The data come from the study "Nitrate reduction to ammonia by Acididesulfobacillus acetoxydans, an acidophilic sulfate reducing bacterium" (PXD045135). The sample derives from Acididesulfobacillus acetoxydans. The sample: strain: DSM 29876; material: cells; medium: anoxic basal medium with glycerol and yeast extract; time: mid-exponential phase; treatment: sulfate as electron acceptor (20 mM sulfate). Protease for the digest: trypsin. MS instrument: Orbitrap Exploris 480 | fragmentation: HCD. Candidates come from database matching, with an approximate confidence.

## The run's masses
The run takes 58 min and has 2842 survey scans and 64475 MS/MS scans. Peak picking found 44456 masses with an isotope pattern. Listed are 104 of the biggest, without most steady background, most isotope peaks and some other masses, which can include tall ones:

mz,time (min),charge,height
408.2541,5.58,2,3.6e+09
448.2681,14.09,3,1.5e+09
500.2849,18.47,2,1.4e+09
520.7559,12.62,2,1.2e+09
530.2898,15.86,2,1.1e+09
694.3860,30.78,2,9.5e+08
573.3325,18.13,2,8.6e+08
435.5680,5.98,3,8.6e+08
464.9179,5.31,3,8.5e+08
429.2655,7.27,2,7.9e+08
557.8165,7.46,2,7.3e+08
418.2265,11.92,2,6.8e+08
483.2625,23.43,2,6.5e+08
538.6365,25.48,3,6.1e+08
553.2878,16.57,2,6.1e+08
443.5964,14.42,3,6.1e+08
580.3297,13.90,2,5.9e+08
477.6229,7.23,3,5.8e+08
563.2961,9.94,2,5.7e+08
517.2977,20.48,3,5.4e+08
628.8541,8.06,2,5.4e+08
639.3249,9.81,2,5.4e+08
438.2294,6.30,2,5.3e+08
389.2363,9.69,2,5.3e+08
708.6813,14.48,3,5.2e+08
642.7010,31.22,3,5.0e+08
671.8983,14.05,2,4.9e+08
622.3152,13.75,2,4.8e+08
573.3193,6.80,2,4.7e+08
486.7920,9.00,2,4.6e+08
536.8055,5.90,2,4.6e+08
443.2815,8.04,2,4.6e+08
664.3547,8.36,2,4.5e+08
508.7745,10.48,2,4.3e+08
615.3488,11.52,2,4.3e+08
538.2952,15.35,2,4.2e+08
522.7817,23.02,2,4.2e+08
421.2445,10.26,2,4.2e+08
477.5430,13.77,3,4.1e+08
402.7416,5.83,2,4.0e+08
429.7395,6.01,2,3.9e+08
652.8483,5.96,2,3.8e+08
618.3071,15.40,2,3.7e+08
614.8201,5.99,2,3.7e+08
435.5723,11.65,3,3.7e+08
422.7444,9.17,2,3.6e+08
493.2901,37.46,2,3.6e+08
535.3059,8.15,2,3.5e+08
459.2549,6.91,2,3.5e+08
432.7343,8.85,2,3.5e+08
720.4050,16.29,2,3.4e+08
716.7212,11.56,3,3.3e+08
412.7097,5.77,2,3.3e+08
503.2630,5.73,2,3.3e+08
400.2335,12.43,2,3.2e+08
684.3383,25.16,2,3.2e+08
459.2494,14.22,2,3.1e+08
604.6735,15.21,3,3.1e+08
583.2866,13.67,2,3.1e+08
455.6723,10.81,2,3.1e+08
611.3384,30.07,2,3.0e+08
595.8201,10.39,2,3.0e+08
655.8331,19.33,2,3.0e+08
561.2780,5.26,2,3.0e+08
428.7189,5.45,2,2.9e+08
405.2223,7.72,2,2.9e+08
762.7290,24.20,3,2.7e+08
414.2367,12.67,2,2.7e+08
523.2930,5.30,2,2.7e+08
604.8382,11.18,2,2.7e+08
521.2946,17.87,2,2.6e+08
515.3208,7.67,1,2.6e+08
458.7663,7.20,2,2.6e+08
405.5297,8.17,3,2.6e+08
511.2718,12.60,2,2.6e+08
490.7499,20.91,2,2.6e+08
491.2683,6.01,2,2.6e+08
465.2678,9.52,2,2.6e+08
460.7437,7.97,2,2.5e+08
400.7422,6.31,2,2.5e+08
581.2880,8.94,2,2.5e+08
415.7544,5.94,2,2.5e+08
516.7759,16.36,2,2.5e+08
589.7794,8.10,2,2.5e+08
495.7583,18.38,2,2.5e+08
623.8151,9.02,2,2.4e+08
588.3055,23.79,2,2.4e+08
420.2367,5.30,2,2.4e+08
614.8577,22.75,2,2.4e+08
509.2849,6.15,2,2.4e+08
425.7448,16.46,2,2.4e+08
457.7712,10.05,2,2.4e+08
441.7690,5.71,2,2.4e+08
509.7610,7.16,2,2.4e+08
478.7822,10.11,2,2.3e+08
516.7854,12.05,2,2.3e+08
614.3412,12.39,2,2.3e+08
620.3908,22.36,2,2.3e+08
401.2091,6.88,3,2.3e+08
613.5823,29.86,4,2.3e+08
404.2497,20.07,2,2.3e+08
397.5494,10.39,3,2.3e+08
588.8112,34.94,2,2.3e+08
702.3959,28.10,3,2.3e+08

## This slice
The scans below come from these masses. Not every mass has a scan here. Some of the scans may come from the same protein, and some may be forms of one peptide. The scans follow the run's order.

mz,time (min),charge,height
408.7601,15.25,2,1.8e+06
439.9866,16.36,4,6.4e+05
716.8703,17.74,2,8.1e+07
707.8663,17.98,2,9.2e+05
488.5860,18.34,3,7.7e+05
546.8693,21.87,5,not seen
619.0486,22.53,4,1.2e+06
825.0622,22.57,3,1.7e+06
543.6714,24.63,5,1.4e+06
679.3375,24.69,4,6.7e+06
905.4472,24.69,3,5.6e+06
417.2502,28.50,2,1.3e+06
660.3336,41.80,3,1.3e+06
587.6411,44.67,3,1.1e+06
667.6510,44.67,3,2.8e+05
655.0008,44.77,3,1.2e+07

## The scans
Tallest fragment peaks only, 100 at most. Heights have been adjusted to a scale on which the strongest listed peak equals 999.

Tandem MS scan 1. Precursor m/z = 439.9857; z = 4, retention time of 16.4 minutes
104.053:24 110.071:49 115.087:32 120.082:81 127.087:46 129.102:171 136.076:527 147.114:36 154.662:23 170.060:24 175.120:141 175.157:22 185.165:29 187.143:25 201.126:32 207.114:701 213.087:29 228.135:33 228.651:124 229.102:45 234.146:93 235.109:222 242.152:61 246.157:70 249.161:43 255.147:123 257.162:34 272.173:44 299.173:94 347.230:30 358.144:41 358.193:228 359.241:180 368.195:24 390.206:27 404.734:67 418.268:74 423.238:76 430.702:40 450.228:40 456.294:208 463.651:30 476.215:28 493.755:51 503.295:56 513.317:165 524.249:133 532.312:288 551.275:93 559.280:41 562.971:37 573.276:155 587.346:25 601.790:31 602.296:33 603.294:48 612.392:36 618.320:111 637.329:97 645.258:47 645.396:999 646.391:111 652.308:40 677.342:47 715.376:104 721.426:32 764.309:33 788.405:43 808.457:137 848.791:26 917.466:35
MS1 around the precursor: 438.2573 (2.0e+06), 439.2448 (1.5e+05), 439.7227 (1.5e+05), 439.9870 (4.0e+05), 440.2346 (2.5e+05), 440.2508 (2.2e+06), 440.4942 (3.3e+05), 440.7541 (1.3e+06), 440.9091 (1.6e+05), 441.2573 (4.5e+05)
Matches: {"APRYDGKPMEVGPLAR": "high"}
Source protein: Ferredoxin hydrogenase (DEACI_0833, A0A8S0WWC6)
Assigned peaks:
| m/z | ion |
|---|---|
| 175.120 | y1 |
| 246.157 | y2 |
| 359.241 | y3 |
| 456.294 | y4 |
| 228.651 | y4++ |
| 513.317 | y5 |
| 257.162 | y5++ |
| 603.294 | b5 |
| 788.405 | b7 |
| 573.276 | b10++ |
| 358.144 | PME internal |
| 104.053 | immonium M |
| 136.076 | immonium Y |
Further peaks fit a co-eluting peptide: AYLNALSK (2+, m/z 440.25): y1 147.114, y2 234.146, b2 235.109, y3 347.230, y4 418.268, y5 532.312, y6 645.396, y7 808.457

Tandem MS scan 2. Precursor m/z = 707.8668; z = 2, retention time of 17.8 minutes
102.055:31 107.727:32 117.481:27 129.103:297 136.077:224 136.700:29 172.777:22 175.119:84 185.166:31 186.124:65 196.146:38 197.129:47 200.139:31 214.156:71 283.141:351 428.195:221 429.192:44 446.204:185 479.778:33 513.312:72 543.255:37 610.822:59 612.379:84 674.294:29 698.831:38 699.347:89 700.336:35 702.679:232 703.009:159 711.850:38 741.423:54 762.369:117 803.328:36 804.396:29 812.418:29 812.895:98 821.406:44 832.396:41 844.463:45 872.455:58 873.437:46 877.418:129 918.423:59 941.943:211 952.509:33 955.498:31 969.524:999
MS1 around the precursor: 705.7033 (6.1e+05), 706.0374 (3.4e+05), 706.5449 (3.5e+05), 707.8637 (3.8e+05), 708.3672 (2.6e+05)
Compared with scan 1, this peptide measures about 342.19 Da lighter. Shared peaks include that scan's y1 and y5. Shifted by that mass: that scan's b7 to 446.204 (b4 here).
Matches: {"YD(-18.01)GKPMEVGPLAR": "medium"}
Source protein: Ferredoxin hydrogenase (DEACI_0833, A0A8S0WWC6), if the peptide is right
Assigned peaks:
| m/z | ion |
|---|---|
| 175.119 | y1 |
| 513.312 | y5 |
| 612.379 | y6 |
| 741.423 | y7 |
| 872.455 | y8 |
| 969.524 | y9 |
| 446.204 | b4 |
| 543.255 | b5 |
| 674.294 | b6 |
| 803.328 | b7 |
| 428.195 | b4-H2O |
| 699.347 | parent-NH3++ |
| 186.124 | GK internal |
| 283.141 | D(-18.01)GK internal |
| 102.055 | immonium E |
| 136.077 | immonium Y |

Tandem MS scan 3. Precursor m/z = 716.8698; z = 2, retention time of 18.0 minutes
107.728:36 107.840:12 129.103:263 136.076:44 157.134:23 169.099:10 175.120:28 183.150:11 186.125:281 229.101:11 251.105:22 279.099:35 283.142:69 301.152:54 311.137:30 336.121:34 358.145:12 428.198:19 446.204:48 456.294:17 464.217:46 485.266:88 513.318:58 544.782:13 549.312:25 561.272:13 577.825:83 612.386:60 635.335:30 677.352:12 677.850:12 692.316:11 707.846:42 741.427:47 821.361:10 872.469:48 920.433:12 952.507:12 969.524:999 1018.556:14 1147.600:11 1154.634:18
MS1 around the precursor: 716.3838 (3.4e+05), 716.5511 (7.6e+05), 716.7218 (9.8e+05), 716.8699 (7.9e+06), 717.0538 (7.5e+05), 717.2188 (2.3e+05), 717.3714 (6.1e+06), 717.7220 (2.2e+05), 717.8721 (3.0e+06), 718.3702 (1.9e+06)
Compared with scan 1, this peptide measures about 324.19 Da lighter. The peaks in common include that scan's y1, y4 and y5. Moved by the same mass: that scan's b5 to 279.099 (b2 here), b7 to 464.217 (b4 here).
Matches: {"YDGKPMEVGPLAR": "high"}
Source protein: Ferredoxin hydrogenase (DEACI_0833, A0A8S0WWC6)
Assigned peaks:
| m/z | ion |
|---|---|
| 175.120 | y1 |
| 456.294 | y4 |
| 513.318 | y5 |
| 612.386 | y6 |
| 741.427 | y7 |
| 872.469 | y8 |
| 969.524 | y9 |
| 485.266 | y9++ |
| 549.312 | y10++ |
| 1154.634 | y11 |
| 577.825 | y11++ |
| 635.335 | y12++ |
| 279.099 | b2 |
| 336.121 | b3 |
| 464.217 | b4 |
| 561.272 | b5 |
| 692.316 | b6 |
| 821.361 | b7 |
| 920.433 | b8 |
| 952.507 | y9-NH3 |
| 446.204 | b4-H2O |
| 251.105 | a2 |
| 186.125 | GK internal |
| 229.101 | PM internal |
| 301.152 | DGK internal |
| 358.145 | PME internal |
| 136.076 | immonium Y |

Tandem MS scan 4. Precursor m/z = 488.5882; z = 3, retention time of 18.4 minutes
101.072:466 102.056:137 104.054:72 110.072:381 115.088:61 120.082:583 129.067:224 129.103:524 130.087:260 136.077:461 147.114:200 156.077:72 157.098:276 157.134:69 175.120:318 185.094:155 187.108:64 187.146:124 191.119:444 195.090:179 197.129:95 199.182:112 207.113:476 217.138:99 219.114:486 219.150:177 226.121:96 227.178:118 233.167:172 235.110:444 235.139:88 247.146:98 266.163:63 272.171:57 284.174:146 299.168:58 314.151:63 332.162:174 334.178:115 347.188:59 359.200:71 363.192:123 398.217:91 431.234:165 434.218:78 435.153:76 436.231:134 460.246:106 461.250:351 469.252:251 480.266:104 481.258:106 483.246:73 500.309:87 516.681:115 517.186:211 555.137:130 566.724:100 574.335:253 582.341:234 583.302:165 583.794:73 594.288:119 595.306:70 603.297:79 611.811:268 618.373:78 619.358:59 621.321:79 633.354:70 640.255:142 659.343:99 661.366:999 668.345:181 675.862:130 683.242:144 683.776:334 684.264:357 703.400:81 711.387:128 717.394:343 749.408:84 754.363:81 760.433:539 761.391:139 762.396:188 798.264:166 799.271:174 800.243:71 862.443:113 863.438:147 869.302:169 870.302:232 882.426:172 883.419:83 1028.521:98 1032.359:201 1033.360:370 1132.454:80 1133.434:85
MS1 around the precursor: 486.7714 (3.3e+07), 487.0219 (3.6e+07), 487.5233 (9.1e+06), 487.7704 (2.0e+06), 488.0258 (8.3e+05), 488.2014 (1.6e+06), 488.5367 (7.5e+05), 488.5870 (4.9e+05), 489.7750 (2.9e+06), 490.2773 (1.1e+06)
Matches: {"GALGHW(+31.99)VEIANHK": "fairly high"}
Source protein: Ferredoxin hydrogenase (DEACI_0833, A0A8S0WWC6)
Assigned peaks:
| m/z | ion |
|---|---|
| 147.114 | y1 |
| 284.174 | y2 |
| 398.217 | y3 |
| 469.252 | y4 |
| 582.341 | y5 |
| 711.387 | y6 |
| 1028.521 | y8 |
| 583.302 | y9++ |
| 611.811 | y10++ |
| 668.345 | y11++ |
| 129.067 | b2 |
| 299.168 | b4 |
| 436.231 | b5 |
| 882.426 | b8 |
| 129.103 | y1-H2O |
| 130.087 | y1-NH3 |
| 266.163 | y2-H2O |
| 347.188 | y6-H2O++ |
| 603.297 | y10-NH3++ |
| 659.343 | y11-H2O++ |
| 101.072 | a2 |
| 102.056 | immonium E |
| 110.072 | immonium H |

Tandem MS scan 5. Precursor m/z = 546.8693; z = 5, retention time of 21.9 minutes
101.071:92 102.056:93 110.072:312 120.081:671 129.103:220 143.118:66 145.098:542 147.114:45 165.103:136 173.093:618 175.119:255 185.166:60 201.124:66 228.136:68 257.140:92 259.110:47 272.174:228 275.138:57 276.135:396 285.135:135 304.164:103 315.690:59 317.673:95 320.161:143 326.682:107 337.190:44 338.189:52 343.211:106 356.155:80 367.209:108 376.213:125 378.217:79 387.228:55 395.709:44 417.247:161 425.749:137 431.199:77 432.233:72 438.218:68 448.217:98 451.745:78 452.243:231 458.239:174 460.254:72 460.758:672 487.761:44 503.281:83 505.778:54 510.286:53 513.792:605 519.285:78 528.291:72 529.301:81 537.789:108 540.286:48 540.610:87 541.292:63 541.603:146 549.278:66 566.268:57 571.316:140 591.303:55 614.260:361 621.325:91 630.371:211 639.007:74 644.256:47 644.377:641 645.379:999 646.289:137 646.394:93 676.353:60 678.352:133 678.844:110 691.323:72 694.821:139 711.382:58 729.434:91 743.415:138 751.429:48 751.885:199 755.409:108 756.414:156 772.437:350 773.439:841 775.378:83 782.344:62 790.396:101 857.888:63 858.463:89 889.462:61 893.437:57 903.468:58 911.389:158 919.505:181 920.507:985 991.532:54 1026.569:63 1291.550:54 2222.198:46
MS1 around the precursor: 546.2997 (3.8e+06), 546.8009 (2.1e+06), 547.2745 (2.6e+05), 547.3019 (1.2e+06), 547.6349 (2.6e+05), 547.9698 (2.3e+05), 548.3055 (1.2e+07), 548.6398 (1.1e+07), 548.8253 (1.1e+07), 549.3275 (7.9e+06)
Matches: {"TRIHDTEHWDPPATGAGIGM(+15.99)IDAPR": "fairly high"}
Source protein: Ferredoxin hydrogenase (DEACI_0833, A0A8S0WWC6)
Assigned peaks:
| m/z | ion |
|---|---|
| 175.119 | y1 |
| 272.174 | y2 |
| 343.211 | y3 |
| 458.239 | y4 |
| 571.316 | y5 |
| 775.378 | y7 |
| 646.289 | b10++ |
| 431.199 | b10+++ |
| 694.821 | b11++ |
| 857.888 | b15++ |
| 711.382 | y7-CH4SO |
| 102.056 | immonium E |
| 110.072 | immonium H |
Further peaks fit a co-eluting peptide: TAFQVQLER (2+, m/z 546.30): b2 173.093, y2 304.164, b3 320.161, y3 417.247, b4 448.217, y5 644.377, y6 772.437, y7 919.505

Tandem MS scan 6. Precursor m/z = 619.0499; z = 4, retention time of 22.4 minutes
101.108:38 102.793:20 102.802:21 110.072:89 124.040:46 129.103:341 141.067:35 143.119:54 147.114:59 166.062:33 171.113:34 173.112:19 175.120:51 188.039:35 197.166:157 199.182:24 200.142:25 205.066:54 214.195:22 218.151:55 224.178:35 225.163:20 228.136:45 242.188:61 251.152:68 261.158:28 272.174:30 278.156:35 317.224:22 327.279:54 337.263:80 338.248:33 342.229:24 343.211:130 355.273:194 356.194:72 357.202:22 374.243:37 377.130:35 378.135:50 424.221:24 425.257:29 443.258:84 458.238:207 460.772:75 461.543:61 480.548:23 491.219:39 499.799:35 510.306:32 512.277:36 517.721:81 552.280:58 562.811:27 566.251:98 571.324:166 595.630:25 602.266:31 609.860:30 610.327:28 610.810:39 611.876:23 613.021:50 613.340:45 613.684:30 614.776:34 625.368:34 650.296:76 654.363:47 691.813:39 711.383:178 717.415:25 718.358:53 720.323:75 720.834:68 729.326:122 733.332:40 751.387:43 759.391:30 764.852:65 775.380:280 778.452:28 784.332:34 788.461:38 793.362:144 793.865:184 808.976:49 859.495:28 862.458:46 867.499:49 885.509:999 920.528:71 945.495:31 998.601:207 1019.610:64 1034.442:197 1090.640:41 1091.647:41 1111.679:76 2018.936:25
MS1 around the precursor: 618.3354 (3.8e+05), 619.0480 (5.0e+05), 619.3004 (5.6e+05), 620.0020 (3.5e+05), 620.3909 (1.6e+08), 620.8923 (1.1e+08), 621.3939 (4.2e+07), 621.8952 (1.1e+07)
Against scan 5, this peptide measures about 257.14 Da lighter. The peaks in common include scan 5's y1, y2, y3, y4, y5 and y7. Moved by the same mass, divided by the ion's charge: scan 5's b10++ to 517.721 (b8++ here), b11++ to 566.251 (b9++ here), b15++ to 729.326 (b13++ here).
Matches: {"IHDTEHWDPPATGAGIGM(+15.99)IDAPR": "high"}
Source protein: Ferredoxin hydrogenase (DEACI_0833, A0A8S0WWC6)
Assigned peaks:
| m/z | ion |
|---|---|
| 175.120 | y1 |
| 272.174 | y2 |
| 343.211 | y3 |
| 458.238 | y4 |
| 571.324 | y5 |
| 718.358 | y6 |
| 775.380 | y7 |
| 945.495 | y9 |
| 251.152 | b2 |
| 733.332 | b6 |
| 1034.442 | b8 |
| 517.721 | b8++ |
| 566.251 | b9++ |
| 614.776 | b10++ |
| 650.296 | b11++ |
| 729.326 | b13++ |
| 764.852 | b14++ |
| 793.362 | b15++ |
| 654.363 | y6-CH4SO |
| 711.383 | y7-CH4SO |
| 691.813 | b12-H2O++ |
| 720.323 | b13-H2O++ |
| 228.136 | GIG internal |
| 424.221 | PPATG internal |
| 110.072 | immonium H |
| 793.865 | b15++ M+1 |

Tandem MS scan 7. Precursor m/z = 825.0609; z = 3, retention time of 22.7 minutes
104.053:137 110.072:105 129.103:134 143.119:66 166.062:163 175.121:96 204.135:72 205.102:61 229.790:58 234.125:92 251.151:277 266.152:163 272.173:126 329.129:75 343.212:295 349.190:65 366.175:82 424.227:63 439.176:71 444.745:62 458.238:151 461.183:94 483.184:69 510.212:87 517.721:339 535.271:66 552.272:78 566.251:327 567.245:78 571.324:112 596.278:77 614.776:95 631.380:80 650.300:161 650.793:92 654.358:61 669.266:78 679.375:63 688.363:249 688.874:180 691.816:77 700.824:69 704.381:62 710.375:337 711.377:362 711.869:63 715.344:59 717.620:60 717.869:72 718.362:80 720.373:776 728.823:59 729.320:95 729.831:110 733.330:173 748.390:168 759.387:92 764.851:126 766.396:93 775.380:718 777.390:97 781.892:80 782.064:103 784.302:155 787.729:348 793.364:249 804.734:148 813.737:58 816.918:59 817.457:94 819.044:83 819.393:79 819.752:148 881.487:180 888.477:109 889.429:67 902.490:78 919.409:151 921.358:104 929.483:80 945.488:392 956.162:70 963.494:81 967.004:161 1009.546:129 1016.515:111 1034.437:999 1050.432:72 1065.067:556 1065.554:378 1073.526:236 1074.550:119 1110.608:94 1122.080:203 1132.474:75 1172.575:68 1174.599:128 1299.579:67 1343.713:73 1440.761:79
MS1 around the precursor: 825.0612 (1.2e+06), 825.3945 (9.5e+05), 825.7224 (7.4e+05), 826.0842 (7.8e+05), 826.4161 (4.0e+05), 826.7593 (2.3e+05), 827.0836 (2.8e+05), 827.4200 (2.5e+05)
Same neutral mass as scan 6, at another charge and at about the same time. Shared peaks include that scan's y1, y2, y3, y4, y5, y6, y7 and y9.
Matches: {"IHDTEHWDPPATGAGIGM(+15.99)IDAPR": "high"}
Source protein: Ferredoxin hydrogenase (DEACI_0833, A0A8S0WWC6)
Assigned peaks:
| m/z | ion |
|---|---|
| 175.121 | y1 |
| 272.173 | y2 |
| 343.212 | y3 |
| 458.238 | y4 |
| 571.324 | y5 |
| 718.362 | y6 |
| 775.380 | y7 |
| 888.477 | y8 |
| 444.745 | y8++ |
| 945.488 | y9 |
| 1016.515 | y10 |
| 1073.526 | y11 |
| 1174.599 | y12 |
| 720.373 | y15++ |
| 251.151 | b2 |
| 366.175 | b3 |
| 596.278 | b5 |
| 733.330 | b6 |
| 919.409 | b7 |
| 1034.437 | b8 |
| 517.721 | b8++ |
| 566.251 | b9++ |
| 614.776 | b10++ |
| 1299.579 | b11 |
| 650.300 | b11++ |
| 700.824 | b12++ |
| 729.320 | b13++ |
| 764.851 | b14++ |
| 793.364 | b15++ |
| 654.358 | y6-CH4SO |
| 881.487 | y9-CH4SO |
| 1009.546 | y11-CH4SO |
| 711.377 | y15-H2O++ |
| 711.869 | y15-NH3++ |
| 691.816 | b12-H2O++ |
| 819.044 | parent-H2O+++ |
| 819.393 | parent-NH3+++ |
| 266.152 | PPA internal |
| 439.176 | HWD internal |
| 483.184 | HDTE internal |
| 104.053 | immonium M |
| 110.072 | immonium H |

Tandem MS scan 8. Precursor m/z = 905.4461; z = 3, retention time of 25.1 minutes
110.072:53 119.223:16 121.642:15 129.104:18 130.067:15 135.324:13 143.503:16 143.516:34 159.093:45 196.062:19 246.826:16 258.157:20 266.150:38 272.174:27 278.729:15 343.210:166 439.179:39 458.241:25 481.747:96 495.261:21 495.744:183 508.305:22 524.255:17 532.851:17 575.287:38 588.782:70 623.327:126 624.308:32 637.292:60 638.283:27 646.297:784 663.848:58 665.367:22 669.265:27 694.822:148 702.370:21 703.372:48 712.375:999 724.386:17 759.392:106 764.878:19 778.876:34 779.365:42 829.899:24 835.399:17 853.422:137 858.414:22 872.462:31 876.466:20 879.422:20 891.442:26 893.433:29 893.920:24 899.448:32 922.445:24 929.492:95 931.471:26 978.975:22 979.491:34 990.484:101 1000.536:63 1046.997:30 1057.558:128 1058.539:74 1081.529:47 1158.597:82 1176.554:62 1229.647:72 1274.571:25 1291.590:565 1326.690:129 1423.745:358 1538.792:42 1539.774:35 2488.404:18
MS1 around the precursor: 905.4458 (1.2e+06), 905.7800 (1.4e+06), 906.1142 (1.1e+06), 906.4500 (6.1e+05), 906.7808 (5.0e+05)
Against scan 5, the neutral mass is about 15.99 Da lighter. The peaks in common include that scan's b10++, b11++, y2, y3 and y4. Moved by the same mass: that scan's y7 to 759.392.
Matches: {"TRIHDTEHWDPPATGAGIGMIDAPR": "high"}
Source protein: Ferredoxin hydrogenase (DEACI_0833, A0A8S0WWC6)
Assigned peaks:
| m/z | ion |
|---|---|
| 272.174 | y2 |
| 343.210 | y3 |
| 458.241 | y4 |
| 702.370 | y6 |
| 759.392 | y7 |
| 872.462 | y8 |
| 929.492 | y9 |
| 1000.536 | y10 |
| 1057.558 | y11 |
| 1158.597 | y12 |
| 1229.647 | y13 |
| 1326.690 | y14 |
| 663.848 | y14++ |
| 1423.745 | y15 |
| 712.375 | y15++ |
| 1538.792 | y16 |
| 931.471 | y18++ |
| 258.157 | b2 |
| 508.305 | b4 |
| 623.327 | b5 |
| 724.386 | b6 |
| 853.422 | b7 |
| 990.484 | b8 |
| 495.744 | b8++ |
| 1176.554 | b9 |
| 588.782 | b9++ |
| 1291.590 | b10 |
| 646.297 | b10++ |
| 694.822 | b11++ |
| 778.876 | b13++ |
| 893.433 | b16++ |
| 703.372 | y15-H2O++ |
| 922.445 | y18-H2O++ |
| 835.399 | b7-H2O |
| 1274.571 | b10-NH3 |
| 637.292 | b10-H2O++ |
| 899.448 | parent-H2O+++ |
| 266.150 | PPA internal |
| 439.179 | HWD internal |
| 495.261 | PPATGA internal |
| 110.072 | immonium H |
| 159.093 | immonium W |

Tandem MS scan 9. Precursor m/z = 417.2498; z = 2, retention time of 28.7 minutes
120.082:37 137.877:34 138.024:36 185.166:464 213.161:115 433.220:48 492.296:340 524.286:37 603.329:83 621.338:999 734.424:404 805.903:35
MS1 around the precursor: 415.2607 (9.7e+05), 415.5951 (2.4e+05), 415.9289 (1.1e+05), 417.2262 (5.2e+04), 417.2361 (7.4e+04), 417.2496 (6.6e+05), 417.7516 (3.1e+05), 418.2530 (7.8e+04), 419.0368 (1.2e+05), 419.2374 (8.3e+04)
Matches: {"VLEFRIG": "high"}
Source protein: Ferredoxin hydrogenase (DEACI_0833, A0A8S0WWC6)
Assigned peaks:
| m/z | ion |
|---|---|
| 492.296 | y4 |
| 621.338 | y5 |
| 734.424 | y6 |
| 213.161 | b2 |
| 603.329 | y5-H2O |
| 185.166 | a2 |
| 433.220 | EFR internal |
| 120.082 | immonium F |

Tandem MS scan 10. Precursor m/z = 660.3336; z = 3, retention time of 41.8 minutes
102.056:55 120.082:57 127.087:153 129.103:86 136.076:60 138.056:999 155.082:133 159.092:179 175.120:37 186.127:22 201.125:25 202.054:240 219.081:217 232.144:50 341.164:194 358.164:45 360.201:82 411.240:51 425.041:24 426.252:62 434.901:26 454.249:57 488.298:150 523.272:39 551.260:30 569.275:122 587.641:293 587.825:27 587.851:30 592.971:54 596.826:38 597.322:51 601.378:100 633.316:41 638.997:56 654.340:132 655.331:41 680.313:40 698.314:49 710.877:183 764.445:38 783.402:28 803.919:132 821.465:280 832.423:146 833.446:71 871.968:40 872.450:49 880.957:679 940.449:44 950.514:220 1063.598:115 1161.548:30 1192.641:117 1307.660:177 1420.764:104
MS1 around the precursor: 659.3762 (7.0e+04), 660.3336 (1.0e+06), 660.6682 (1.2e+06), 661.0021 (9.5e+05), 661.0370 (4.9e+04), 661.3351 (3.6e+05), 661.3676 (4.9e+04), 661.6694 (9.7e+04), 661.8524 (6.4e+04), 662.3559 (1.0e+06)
Matches: {"AM(+15.99)PGWLDELEGYIKQGR": "high"}
Source protein: Ferredoxin hydrogenase (DEACI_0833, A0A8S0WWC6)
Assigned peaks:
| m/z | ion |
|---|---|
| 175.120 | y1 |
| 232.144 | y2 |
| 360.201 | y3 |
| 488.298 | y4 |
| 601.378 | y5 |
| 764.445 | y6 |
| 821.465 | y7 |
| 411.240 | y7++ |
| 950.514 | y8 |
| 1063.598 | y9 |
| 1192.641 | y10 |
| 596.826 | y10++ |
| 1307.660 | y11 |
| 654.340 | y11++ |
| 1420.764 | y12 |
| 710.877 | y12++ |
| 803.919 | y13++ |
| 832.423 | y14++ |
| 880.957 | y15++ |
| 587.641 | y15+++ |
| 219.081 | b2 |
| 587.825 | y10-H2O++ |
| 871.968 | y15-H2O++ |
| 872.450 | y15-NH3++ |
| 155.082 | b2-CH4SO |
| 638.997 | parent-CH4SO+++ |
| 341.164 | PGW internal |
| 358.164 | LDE internal |
| 454.249 | PGWL internal |
| 569.275 | PGWLD internal |
| 102.056 | immonium E |
| 136.076 | immonium Y |
| 159.092 | immonium W |
| 597.322 | y10++ M+1 |

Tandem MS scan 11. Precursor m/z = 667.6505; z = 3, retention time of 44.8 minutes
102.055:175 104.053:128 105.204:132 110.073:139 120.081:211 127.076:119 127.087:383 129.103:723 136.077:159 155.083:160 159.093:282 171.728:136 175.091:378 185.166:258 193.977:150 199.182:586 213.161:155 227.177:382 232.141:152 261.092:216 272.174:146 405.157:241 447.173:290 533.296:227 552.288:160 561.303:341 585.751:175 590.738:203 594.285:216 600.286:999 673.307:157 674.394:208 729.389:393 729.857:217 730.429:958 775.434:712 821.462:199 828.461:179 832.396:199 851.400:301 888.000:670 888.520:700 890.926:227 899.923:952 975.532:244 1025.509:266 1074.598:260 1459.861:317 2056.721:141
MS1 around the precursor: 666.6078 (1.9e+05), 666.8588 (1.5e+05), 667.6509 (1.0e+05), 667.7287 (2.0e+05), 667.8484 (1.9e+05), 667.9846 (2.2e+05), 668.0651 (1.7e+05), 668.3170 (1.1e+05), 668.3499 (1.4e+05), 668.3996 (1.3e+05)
Matches: {"AMPGWLDELEGYIKQGR + a calcium ion in place of two protons (+37.947 Da) (site open)": "low"}
Source protein: Ferredoxin hydrogenase (DEACI_0833, A0A8S0WWC6), if the peptide is right
Assigned peaks:
| m/z | ion |
|---|---|
| 232.141 | y2 |
| 821.462 | y7 |
| 673.307 | y11++ |
| 729.857 | y12++ |
| 851.400 | y14++ |
| 899.923 | y15++ |
| 600.286 | y15+++ |
| 890.926 | y15-H2O++ |
| 175.091 | a2 |
| 102.055 | immonium E |
| 104.053 | immonium M |
| 136.077 | immonium Y |
| 159.093 | immonium W |

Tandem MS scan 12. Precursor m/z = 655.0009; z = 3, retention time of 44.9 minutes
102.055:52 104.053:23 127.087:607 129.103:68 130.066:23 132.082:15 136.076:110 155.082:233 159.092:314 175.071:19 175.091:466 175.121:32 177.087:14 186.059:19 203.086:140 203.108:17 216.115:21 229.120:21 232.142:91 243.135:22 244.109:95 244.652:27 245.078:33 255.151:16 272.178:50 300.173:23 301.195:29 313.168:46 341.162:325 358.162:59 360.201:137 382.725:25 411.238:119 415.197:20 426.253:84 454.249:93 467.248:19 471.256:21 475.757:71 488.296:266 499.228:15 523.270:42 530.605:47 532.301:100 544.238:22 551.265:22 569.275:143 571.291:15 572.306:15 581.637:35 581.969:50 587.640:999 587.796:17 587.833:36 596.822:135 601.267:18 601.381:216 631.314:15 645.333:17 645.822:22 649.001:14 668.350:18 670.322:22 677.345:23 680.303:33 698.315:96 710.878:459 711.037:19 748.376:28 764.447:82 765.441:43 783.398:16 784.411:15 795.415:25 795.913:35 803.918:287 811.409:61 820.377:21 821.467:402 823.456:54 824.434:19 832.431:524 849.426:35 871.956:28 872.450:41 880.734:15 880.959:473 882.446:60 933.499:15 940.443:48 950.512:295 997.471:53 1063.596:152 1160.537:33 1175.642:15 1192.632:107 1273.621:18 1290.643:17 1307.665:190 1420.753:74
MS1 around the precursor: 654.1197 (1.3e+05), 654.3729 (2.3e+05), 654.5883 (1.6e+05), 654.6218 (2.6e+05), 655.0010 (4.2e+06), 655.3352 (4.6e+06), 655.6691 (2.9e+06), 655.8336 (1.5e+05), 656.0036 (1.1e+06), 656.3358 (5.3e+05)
Against scan 10, the neutral mass is about 16.00 Da lighter. Shared peaks include scan 10's y10++, y11, y12, y12++, y13++, y14++, y15++ and y15+++. Shifted by that mass: scan 10's b2 to 203.086.
Matches: {"AMPGWLDELEGYIKQGR": "high"}
Source protein: Ferredoxin hydrogenase (DEACI_0833, A0A8S0WWC6)
Assigned peaks:
| m/z | ion |
|---|---|
| 175.121 | y1 |
| 232.142 | y2 |
| 360.201 | y3 |
| 488.296 | y4 |
| 244.652 | y4++ |
| 601.381 | y5 |
| 301.195 | y5++ |
| 764.447 | y6 |
| 382.725 | y6++ |
| 821.467 | y7 |
| 411.238 | y7++ |
| 950.512 | y8 |
| 475.757 | y8++ |
| 1063.596 | y9 |
| 532.301 | y9++ |
| 1192.632 | y10 |
| 596.822 | y10++ |
| 1307.665 | y11 |
| 1420.753 | y12 |
| 710.878 | y12++ |
| 803.918 | y13++ |
| 832.431 | y14++ |
| 880.959 | y15++ |
| 587.640 | y15+++ |
| 203.086 | b2 |
| 467.248 | y8-NH3++ |
| 1290.643 | y11-NH3 |
| 645.333 | y11-H2O++ |
| 645.822 | y11-NH3++ |
| 871.956 | y15-H2O++ |
| 872.450 | y15-NH3++ |
| 175.091 | a2 |
| 649.001 | parent-H2O+++ |
| 127.087 | PG-CO internal |
| 155.082 | PG internal |
| 216.115 | GW-CO internal |
| 229.120 | LD internal |
| 243.135 | EL internal |
| 244.109 | GW internal |
| 245.078 | DE internal |
| 272.178 | WL-CO internal |
| 300.173 | WL internal |
| 341.162 | PGW internal |
| 358.162 | LDE internal |
| 415.197 | WLD internal |
| 454.249 | PGWL internal |
| 569.275 | PGWLD internal |
| 698.315 | PGWLDE internal |
| 102.055 | immonium E |
| 104.053 | immonium M |
| 136.076 | immonium Y |
| 159.092 | immonium W |

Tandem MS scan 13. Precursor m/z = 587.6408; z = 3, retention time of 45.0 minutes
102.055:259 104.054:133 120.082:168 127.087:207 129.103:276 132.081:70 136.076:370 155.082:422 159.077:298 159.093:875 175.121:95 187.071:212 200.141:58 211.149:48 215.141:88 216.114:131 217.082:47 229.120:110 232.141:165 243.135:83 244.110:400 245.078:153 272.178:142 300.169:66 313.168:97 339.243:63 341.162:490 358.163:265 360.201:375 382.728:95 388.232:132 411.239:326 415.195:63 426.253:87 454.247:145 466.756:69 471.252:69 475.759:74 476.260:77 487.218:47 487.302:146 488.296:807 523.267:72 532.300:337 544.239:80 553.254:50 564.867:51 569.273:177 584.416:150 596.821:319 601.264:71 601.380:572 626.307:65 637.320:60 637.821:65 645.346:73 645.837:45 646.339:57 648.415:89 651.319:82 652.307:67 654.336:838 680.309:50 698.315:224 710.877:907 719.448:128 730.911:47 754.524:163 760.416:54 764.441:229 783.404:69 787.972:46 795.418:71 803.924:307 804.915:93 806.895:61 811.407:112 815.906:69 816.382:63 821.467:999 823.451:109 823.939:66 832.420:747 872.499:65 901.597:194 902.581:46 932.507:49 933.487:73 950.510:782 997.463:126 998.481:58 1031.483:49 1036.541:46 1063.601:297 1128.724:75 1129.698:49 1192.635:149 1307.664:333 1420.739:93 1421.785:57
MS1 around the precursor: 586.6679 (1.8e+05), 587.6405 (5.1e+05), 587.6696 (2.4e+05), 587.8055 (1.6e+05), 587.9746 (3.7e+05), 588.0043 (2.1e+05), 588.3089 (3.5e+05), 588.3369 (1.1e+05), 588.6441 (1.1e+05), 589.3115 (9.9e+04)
Compared with scan 12, this peptide measures about 202.08 Da lighter. The peaks in common include scan 12's y9++, y10, y10++, y11, y12, y12++, y13++ and y14++.
Matches: {"PGWLDELEGYIKQGR": "high"}
Source protein: Ferredoxin hydrogenase (DEACI_0833, A0A8S0WWC6)
Assigned peaks:
| m/z | ion |
|---|---|
| 175.121 | y1 |
| 232.141 | y2 |
| 360.201 | y3 |
| 488.296 | y4 |
| 601.380 | y5 |
| 764.441 | y6 |
| 382.728 | y6++ |
| 821.467 | y7 |
| 411.239 | y7++ |
| 950.510 | y8 |
| 475.759 | y8++ |
| 1063.601 | y9 |
| 532.300 | y9++ |
| 1192.635 | y10 |
| 596.821 | y10++ |
| 1307.664 | y11 |
| 654.336 | y11++ |
| 1420.739 | y12 |
| 710.877 | y12++ |
| 803.924 | y13++ |
| 832.420 | y14++ |
| 155.082 | b2 |
| 341.162 | b3 |
| 454.247 | b4 |
| 569.273 | b5 |
| 698.315 | b6 |
| 811.407 | b7 |
| 997.463 | b9 |
| 932.507 | y8-H2O |
| 933.487 | y8-NH3 |
| 466.756 | y8-H2O++ |
| 680.309 | b6-H2O |
| 127.087 | a2 |
| 313.168 | a3 |
| 426.253 | a4 |
| 783.404 | a7 |
| 159.077 | EG-CO internal |
| 187.071 | EG internal |
| 215.141 | EL-CO internal |
| 216.114 | GW-CO internal |
| 217.082 | DE-CO internal |
| 229.120 | LD internal |
| 243.135 | EL internal |
| 244.110 | GW internal |
| 245.078 | DE internal |
| 358.163 | LDE internal |
| 544.239 | WLDE internal |
| 102.055 | immonium E |
| 136.076 | immonium Y |
| 159.093 | immonium W |
| 476.260 | y8++ M+1 |

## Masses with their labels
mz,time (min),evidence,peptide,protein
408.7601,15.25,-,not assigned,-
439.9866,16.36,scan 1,APRYDGKPMEVGPLAR,Ferredoxin hydrogenase (A0A8S0WWC6)
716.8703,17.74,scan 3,YDGKPMEVGPLAR,Ferredoxin hydrogenase (A0A8S0WWC6)
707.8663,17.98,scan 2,YD(-18.01)GKPMEVGPLAR (uncertain),"Ferredoxin hydrogenase (A0A8S0WWC6), if the peptide is right"
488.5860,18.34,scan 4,GALGHW(+31.99)VEIANHK,Ferredoxin hydrogenase (A0A8S0WWC6)
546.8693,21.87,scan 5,TRIHDTEHWDPPATGAGIGM(+15.99)IDAPR,Ferredoxin hydrogenase (A0A8S0WWC6)
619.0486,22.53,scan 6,IHDTEHWDPPATGAGIGM(+15.99)IDAPR,Ferredoxin hydrogenase (A0A8S0WWC6)
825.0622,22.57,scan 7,IHDTEHWDPPATGAGIGM(+15.99)IDAPR,Ferredoxin hydrogenase (A0A8S0WWC6)
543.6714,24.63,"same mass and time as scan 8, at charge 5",TRIHDTEHWDPPATGAGIGMIDAPR,Ferredoxin hydrogenase (A0A8S0WWC6)
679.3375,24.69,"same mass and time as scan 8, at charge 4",TRIHDTEHWDPPATGAGIGMIDAPR,Ferredoxin hydrogenase (A0A8S0WWC6)
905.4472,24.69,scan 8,TRIHDTEHWDPPATGAGIGMIDAPR,Ferredoxin hydrogenase (A0A8S0WWC6)
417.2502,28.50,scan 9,VLEFRIG,Ferredoxin hydrogenase (A0A8S0WWC6)
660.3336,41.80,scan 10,AM(+15.99)PGWLDELEGYIKQGR,Ferredoxin hydrogenase (A0A8S0WWC6)
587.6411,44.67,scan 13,PGWLDELEGYIKQGR,Ferredoxin hydrogenase (A0A8S0WWC6)
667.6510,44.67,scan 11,"AMPGWLDELEGYIKQGR plus a calcium ion in place of two protons (+37.947 Da), site not determined (only a guess)","Ferredoxin hydrogenase (A0A8S0WWC6), if the peptide is right"
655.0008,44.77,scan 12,AMPGWLDELEGYIKQGR,Ferredoxin hydrogenase (A0A8S0WWC6)

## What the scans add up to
- Scans 1, 3, 4, 5, 6, 7, 8, 9, 10, 12 and 13: 8 peptides of Ferredoxin hydrogenase (DEACI_0833, A0A8S0WWC6). These scans cover residues 336-351, 390-444 and 513-519 of its 519 residues. Scans 2 and 11 may belong here too.